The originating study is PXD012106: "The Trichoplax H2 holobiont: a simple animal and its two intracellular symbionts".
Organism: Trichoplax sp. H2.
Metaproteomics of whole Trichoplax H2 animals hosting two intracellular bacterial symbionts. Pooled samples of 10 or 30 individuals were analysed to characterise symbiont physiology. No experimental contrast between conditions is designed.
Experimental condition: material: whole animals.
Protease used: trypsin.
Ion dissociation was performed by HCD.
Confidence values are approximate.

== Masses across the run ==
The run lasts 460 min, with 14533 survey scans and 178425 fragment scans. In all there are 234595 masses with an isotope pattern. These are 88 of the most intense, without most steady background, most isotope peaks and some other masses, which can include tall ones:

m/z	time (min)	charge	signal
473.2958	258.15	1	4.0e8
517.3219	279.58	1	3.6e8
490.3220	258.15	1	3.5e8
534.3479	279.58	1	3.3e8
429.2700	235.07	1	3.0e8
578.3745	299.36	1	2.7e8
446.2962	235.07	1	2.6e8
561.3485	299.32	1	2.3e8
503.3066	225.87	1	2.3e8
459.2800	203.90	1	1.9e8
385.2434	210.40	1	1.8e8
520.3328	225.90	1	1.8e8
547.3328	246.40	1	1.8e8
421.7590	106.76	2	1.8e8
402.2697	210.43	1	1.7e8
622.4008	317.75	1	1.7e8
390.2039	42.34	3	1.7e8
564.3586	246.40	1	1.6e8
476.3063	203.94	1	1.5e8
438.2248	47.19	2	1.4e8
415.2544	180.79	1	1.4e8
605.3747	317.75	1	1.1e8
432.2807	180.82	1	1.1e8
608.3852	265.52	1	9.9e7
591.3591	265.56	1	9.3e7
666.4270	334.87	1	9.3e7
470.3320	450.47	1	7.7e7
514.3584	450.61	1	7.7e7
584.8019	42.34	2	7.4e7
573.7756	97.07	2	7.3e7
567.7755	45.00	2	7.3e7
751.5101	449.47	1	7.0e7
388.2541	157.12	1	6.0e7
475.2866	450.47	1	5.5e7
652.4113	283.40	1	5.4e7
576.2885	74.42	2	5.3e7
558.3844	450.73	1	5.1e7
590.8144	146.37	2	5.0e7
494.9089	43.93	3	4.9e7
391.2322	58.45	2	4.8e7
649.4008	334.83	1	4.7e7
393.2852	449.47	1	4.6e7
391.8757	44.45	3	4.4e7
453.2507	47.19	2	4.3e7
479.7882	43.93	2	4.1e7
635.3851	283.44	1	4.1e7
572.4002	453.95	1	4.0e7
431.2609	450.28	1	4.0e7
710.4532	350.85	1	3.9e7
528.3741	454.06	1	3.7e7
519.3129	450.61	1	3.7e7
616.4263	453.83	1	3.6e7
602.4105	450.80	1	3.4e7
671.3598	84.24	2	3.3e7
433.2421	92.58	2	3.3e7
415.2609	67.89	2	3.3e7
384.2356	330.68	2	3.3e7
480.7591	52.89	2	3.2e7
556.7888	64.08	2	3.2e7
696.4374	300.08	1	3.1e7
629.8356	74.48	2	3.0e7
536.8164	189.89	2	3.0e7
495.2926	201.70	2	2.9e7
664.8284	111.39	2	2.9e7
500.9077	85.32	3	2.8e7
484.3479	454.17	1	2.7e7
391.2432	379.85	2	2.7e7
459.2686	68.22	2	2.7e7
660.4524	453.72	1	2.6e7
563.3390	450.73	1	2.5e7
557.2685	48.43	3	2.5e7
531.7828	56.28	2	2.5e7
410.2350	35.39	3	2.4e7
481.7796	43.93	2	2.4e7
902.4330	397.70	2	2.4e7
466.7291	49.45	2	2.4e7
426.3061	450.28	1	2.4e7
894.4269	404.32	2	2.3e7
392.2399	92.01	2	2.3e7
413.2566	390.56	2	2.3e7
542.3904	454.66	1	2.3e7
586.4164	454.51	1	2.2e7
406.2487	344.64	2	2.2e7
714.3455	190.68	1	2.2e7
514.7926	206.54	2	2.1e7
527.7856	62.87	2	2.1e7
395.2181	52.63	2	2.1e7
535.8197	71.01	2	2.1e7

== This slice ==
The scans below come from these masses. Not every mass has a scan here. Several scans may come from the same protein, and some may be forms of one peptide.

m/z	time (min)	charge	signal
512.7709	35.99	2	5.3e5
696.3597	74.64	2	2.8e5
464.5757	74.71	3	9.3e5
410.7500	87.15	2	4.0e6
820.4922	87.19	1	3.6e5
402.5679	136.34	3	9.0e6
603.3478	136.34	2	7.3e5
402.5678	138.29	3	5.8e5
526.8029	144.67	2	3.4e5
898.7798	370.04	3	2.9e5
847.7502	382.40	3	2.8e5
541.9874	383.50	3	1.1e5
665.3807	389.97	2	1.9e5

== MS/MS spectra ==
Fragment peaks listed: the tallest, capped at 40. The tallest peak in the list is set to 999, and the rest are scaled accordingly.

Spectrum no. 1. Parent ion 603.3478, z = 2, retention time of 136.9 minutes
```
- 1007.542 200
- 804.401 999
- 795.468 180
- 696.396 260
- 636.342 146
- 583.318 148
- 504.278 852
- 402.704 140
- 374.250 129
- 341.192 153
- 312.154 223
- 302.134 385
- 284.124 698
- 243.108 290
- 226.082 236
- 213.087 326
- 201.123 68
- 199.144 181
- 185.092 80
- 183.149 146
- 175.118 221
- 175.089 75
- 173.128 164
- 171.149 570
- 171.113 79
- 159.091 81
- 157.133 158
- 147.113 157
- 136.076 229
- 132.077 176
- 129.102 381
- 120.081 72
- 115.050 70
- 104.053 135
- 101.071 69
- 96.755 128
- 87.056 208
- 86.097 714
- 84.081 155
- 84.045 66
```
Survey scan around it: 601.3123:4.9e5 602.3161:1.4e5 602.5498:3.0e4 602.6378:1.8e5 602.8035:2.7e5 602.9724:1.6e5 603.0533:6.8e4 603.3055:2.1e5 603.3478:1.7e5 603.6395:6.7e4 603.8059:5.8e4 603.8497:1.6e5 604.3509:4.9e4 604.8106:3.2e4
Peak labels:
y1 147.11
y3 341.19
y5 583.32
y6 696.40
y7 795.47
y9 1007.54
y9++ 504.28
b2 199.14
y1-H2O 129.10
a2 171.15
internal-VPD 312.15
immonium E-H2O 84.05
immonium K-NH3 84.08
immonium L/I 86.10
Candidate: VVPDVLLEHGK (confident)
Source protein: Citrate synthase (TRIADDRAFT_54073, B3RR13, Trichoplax adhaerens)

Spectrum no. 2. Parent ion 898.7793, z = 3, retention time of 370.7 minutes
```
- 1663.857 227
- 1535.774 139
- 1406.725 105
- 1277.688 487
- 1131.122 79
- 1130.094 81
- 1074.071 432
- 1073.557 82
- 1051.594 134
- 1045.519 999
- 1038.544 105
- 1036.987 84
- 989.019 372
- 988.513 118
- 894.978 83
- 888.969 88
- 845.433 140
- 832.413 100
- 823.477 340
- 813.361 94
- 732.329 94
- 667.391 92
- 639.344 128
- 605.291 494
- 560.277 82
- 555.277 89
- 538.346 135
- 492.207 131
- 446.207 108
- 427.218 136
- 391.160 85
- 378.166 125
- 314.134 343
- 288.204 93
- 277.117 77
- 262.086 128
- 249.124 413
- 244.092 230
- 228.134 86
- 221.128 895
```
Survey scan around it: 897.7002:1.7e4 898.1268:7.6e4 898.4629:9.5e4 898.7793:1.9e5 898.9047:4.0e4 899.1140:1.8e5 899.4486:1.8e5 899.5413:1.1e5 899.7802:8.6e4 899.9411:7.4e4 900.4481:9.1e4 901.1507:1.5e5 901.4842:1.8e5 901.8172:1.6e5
Peak labels:
y2 288.20
y4 538.35
y5 667.39
y7 823.48
y9 1051.59
y11 1277.69
y11++ 639.34
y12 1406.73
y13 1535.77
y15 1663.86
y15++ 832.41
y16++ 888.97
y19++ 1045.52
b2 249.12
b3 378.17
b4 492.21
b5 605.29
a2 221.13
internal-NL 228.13
internal-EN 244.09
internal-FE 277.12
internal-PSE 314.13
internal-FEN 391.16
internal-LPSE 427.22
internal-PSEIGA 555.28
Candidate: TFENLPSEIGAEEPEEVGVEHLLR (confident)
Source protein: MPN domain-containing protein (TRIADDRAFT_23419, B3RVP1, Trichoplax adhaerens)

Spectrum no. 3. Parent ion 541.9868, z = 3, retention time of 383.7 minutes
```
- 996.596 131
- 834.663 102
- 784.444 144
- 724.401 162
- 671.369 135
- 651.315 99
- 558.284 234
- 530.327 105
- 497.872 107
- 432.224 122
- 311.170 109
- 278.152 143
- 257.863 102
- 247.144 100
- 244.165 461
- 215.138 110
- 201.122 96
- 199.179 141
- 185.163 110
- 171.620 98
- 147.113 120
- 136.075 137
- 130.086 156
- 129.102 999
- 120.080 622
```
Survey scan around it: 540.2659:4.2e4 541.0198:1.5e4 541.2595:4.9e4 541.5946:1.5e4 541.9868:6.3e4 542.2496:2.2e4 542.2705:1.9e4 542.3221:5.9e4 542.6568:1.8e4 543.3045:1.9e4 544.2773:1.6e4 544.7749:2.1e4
Peak labels:
y1 147.11
y2 244.17
y5 558.28
y6 671.37
y7 784.44
y9 996.60
b2 247.14
b4 432.22
y1-H2O 129.10
y1-NH3 130.09
b7-NH3 724.40
internal-NPV 311.17
immonium F 120.08
Candidate: FVANPVLVIIDAQPK (confident)
Source protein: MPN domain-containing protein (TRIADDRAFT_23419, B3RVP1, Trichoplax adhaerens)

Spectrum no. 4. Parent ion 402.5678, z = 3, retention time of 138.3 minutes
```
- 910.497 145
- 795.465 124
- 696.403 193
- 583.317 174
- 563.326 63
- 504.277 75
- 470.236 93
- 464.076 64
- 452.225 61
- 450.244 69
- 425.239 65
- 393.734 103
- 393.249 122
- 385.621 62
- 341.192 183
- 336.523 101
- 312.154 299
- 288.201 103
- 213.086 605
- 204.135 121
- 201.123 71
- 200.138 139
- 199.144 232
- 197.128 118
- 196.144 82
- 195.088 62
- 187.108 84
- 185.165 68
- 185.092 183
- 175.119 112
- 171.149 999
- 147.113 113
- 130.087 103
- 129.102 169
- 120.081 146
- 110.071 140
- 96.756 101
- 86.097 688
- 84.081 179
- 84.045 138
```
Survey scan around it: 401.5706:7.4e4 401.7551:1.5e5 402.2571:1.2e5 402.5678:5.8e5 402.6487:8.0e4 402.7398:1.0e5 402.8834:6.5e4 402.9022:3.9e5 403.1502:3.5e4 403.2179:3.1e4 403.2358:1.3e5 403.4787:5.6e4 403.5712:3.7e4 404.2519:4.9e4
Same neutral mass as scan 1, in a different charge state. The peaks in common include scan 1's b2, y1, y3, y5, y6, y7 and y9++.
Peak labels:
y1 147.11
y2 204.14
y3 341.19
y4 470.24
y5 583.32
y6 696.40
y7 795.47
y8 910.50
y9++ 504.28
y9+++ 336.52
b2 199.14
y1-H2O 129.10
y1-NH3 130.09
y2-NH3 187.11
y4-H2O 452.23
a2 171.15
internal-PD-CO 185.09
internal-HG 195.09
internal-VP 197.13
internal-PD 213.09
internal-VPD 312.15
internal-PDVL 425.24
immonium E-H2O 84.05
immonium K-NH3 84.08
immonium L/I 86.10
immonium H 110.07
Candidate: VVPDVLLEHGK (confident)
Source protein: Citrate synthase (TRIADDRAFT_54073, B3RR13, Trichoplax adhaerens)

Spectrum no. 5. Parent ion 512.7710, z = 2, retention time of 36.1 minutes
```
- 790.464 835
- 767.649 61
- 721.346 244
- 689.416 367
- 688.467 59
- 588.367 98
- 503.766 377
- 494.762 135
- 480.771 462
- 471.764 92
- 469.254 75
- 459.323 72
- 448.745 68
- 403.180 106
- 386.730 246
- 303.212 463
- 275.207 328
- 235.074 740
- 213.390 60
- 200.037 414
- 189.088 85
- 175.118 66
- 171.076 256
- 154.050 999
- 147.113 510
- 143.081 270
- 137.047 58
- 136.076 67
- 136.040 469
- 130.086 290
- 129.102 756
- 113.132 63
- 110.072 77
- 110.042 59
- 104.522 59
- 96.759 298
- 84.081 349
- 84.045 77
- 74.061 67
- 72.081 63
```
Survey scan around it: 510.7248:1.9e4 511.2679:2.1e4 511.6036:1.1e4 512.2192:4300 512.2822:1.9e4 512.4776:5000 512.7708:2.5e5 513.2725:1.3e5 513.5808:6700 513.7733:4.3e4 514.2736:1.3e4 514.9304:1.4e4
Peak labels:
y1 147.11
y2 275.21
y4 459.32
y5 588.37
y6 689.42
y7 790.46
y8++ 469.25
b2 235.07
y1-H2O 129.10
y1-NH3 130.09
y7-H2O++ 386.73
b2-CH4SO 171.08
parent-CH4SO++ 480.77
parent-H2O++ 503.77
internal-TTEA 403.18
immonium T 74.06
immonium E-H2O 84.05
immonium K-NH3 84.08
Candidate: SM[Oxidation]TTEALKK (confident)
Source protein: Citrate synthase (TRIADDRAFT_54073, B3RR13, Trichoplax adhaerens)

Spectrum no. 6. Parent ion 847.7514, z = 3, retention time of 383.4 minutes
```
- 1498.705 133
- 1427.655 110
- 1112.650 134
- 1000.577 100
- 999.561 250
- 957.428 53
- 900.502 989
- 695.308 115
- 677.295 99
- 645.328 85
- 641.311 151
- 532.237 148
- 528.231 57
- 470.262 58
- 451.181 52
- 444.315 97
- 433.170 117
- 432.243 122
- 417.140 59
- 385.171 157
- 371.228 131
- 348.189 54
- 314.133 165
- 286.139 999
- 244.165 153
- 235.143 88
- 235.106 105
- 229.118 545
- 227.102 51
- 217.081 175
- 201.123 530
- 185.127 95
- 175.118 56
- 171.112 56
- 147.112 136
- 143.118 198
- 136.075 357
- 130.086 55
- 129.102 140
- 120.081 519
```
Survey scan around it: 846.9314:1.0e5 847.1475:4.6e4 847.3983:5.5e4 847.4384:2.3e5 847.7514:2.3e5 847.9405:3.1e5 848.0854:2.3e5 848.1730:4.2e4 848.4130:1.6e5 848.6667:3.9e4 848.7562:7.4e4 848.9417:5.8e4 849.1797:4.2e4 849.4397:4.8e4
Peak labels:
y1 147.11
y4 432.24
y9 957.43
y13 1427.66
y14 1498.71
b2 229.12
b3 286.14
y1-H2O 129.10
y1-NH3 130.09
a2 201.12
internal-LG-CO 143.12
internal-LG 171.11
internal-IA 185.13
internal-PTD 314.13
internal-PTDA 385.17
internal-PTDAF 532.24
immonium F 120.08
Candidate: DLGIPTDAFIAIEEVHDDGTPTSK (fairly confident)
Source protein: MPN domain-containing protein (TRIADDRAFT_23419, B3RVP1, Trichoplax adhaerens)
Probably mixed in: TDFSMLVPETEALLK, charge 2, m/z 847.44; its peaks: b2 217.08, y4 444.32, b4 451.18, b6 695.31, y8 900.50, y10 1112.65

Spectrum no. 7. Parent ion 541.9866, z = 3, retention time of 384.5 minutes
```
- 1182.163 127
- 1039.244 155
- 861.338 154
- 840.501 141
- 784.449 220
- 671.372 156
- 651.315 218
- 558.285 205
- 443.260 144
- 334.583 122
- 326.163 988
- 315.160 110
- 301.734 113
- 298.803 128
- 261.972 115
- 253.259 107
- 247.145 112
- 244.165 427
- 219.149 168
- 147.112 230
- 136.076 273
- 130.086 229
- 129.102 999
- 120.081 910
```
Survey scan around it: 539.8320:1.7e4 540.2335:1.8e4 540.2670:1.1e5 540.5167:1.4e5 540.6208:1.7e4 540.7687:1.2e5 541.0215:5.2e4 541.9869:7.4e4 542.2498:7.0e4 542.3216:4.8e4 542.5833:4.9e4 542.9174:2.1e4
The same precursor as scan 3. The peaks in common include scan 3's b2, y1, y2, y5, y6 and y7.
Peak labels:
y1 147.11
y2 244.17
y4 443.26
y5 558.29
y6 671.37
y7 784.45
b2 247.15
b8 840.50
y1-H2O 129.10
y1-NH3 130.09
a2 219.15
immonium F 120.08
Candidate: FVANPVLVIIDAQPK (confident)
Source protein: MPN domain-containing protein (TRIADDRAFT_23419, B3RVP1, Trichoplax adhaerens)

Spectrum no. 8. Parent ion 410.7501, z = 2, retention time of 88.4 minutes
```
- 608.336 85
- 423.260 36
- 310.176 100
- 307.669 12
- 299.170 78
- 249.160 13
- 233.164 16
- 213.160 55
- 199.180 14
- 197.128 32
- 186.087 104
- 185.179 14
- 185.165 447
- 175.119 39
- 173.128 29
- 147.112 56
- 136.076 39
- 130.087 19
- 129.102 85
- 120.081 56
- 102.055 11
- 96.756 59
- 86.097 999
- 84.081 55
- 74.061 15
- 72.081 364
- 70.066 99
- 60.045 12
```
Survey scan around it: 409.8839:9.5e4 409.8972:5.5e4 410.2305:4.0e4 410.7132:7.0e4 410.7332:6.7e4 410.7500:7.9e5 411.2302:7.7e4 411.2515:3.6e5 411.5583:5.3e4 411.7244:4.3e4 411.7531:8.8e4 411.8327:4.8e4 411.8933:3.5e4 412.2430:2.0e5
Peak labels:
y1 147.11
y2 310.18
y3 423.26
y5 608.34
b2 213.16
y1-H2O 129.10
y1-NH3 130.09
a2 185.17
internal-GQ 186.09
internal-GQI 299.17
immonium V 72.08
immonium K-NH3 84.08
immonium L/I 86.10
immonium Y 136.08
Candidate: LVGQIYK (fairly confident)
Source protein: Citrate synthase (TRIADDRAFT_54073, B3RR13, Trichoplax adhaerens)

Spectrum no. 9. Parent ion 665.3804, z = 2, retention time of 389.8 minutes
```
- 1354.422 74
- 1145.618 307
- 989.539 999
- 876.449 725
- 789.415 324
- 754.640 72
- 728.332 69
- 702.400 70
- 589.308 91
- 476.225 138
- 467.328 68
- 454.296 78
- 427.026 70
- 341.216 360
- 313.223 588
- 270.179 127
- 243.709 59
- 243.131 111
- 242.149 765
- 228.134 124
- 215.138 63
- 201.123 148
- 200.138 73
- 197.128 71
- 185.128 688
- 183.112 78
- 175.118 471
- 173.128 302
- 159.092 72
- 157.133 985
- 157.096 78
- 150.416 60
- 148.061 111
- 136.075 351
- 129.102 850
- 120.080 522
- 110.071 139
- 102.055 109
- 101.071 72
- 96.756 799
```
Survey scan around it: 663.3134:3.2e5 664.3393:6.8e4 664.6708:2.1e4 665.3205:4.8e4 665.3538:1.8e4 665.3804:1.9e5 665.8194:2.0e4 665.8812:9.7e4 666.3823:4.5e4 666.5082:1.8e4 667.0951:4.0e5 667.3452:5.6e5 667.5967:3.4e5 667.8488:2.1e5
Peak labels:
y1 175.12
y3 476.23
y4 589.31
y5 702.40
y6 789.42
y7 876.45
y8 989.54
y10 1145.62
b2 185.13
b3 242.15
b4 341.22
b5 454.30
a2 157.13
a4 313.22
internal-GV-CO 129.10
internal-GV 157.10
internal-LS-CO 173.13
internal-LS-H2O 183.11
internal-LS 201.12
internal-LGV 270.18
immonium W 159.09
Candidate: ALGVLSSLIWDR (confident)
Source protein: Citrate synthase (TRIADDRAFT_54073, B3RR13, Trichoplax adhaerens)

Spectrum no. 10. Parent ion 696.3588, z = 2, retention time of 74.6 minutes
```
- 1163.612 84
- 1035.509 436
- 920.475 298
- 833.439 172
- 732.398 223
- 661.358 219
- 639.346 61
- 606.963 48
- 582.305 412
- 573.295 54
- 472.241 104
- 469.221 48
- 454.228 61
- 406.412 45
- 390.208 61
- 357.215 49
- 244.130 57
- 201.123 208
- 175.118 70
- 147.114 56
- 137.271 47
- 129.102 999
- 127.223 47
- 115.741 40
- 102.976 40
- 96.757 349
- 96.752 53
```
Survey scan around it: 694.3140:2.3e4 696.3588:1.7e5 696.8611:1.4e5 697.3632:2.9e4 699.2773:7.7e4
Peak labels:
y1 175.12
y3 390.21
y6 661.36
y7 732.40
y8 833.44
y9 920.48
y10 1035.51
y11 1163.61
y11++ 582.31
b3 357.22
b4 472.24
y11-H2O++ 573.30
b4-H2O 454.23
a2 201.12
internal-KD 244.13
Candidate: DIKDSTAGTLSQR (confident)
Source protein: MPN domain-containing protein (TRIADDRAFT_23419, B3RVP1, Trichoplax adhaerens)

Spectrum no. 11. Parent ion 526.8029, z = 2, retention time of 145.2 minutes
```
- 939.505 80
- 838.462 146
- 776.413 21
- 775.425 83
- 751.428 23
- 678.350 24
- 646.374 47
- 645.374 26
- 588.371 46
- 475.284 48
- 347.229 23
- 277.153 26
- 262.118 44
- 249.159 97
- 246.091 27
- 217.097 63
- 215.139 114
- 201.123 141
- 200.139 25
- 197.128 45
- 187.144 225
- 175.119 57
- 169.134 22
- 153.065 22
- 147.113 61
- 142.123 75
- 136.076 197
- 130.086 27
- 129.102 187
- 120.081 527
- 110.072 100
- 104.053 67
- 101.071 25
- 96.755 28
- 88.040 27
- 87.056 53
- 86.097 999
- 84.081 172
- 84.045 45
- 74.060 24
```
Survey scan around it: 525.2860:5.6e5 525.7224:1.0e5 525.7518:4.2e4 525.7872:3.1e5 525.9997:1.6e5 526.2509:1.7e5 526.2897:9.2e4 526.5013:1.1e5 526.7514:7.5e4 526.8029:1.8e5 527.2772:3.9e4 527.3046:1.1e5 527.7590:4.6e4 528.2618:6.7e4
Peak labels:
y1 147.11
y3 347.23
y4 475.28
y5 588.37
y6 751.43
y7 838.46
y8 939.51
b2 215.14
y1-H2O 129.10
y1-NH3 130.09
b2-H2O 197.13
a2 187.14
internal-SL 201.12
internal-YL-CO 249.16
internal-YL 277.15
immonium T 74.06
immonium Q-NH3 84.05
immonium K-NH3 84.08
immonium L/I 86.10
immonium Q 101.07
immonium Y 136.08
Candidate: ITSYLQSLK (confident)
Source protein: MPN domain-containing protein (TRIADDRAFT_23419, B3RVP1, Trichoplax adhaerens)

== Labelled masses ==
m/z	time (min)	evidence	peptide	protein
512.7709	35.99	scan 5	SM[Oxidation]TTEALKK	Citrate synthase (B3RR13)
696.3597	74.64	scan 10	DIKDSTAGTLSQR	MPN domain-containing protein (B3RVP1)
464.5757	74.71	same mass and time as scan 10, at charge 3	DIKDSTAGTLSQR	MPN domain-containing protein (B3RVP1)
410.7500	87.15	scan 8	LVGQIYK	Citrate synthase (B3RR13)
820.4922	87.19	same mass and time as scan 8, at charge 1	LVGQIYK	Citrate synthase (B3RR13)
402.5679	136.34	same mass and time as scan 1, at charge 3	VVPDVLLEHGK	Citrate synthase (B3RR13)
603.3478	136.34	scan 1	VVPDVLLEHGK	Citrate synthase (B3RR13)
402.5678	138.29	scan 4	VVPDVLLEHGK	Citrate synthase (B3RR13)
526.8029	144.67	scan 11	ITSYLQSLK	MPN domain-containing protein (B3RVP1)
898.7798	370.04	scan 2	TFENLPSEIGAEEPEEVGVEHLLR	MPN domain-containing protein (B3RVP1)
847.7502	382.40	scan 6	DLGIPTDAFIAIEEVHDDGTPTSK	MPN domain-containing protein (B3RVP1)
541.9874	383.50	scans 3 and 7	FVANPVLVIIDAQPK	MPN domain-containing protein (B3RVP1)
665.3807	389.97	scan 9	ALGVLSSLIWDR	Citrate synthase (B3RR13)

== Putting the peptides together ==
- Scans 1, 4, 5, 8 and 9: 4 peptides of Citrate synthase (TRIADDRAFT_54073, B3RR13, Trichoplax adhaerens). These scans cover residues 393-410, 446-457 and 468-476 of its 481 residues.
- Scans 2, 3, 6, 7, 10 and 11: 5 peptides of MPN domain-containing protein (TRIADDRAFT_23419, B3RVP1, Trichoplax adhaerens). These scans cover residues 110-194 of its 311 residues.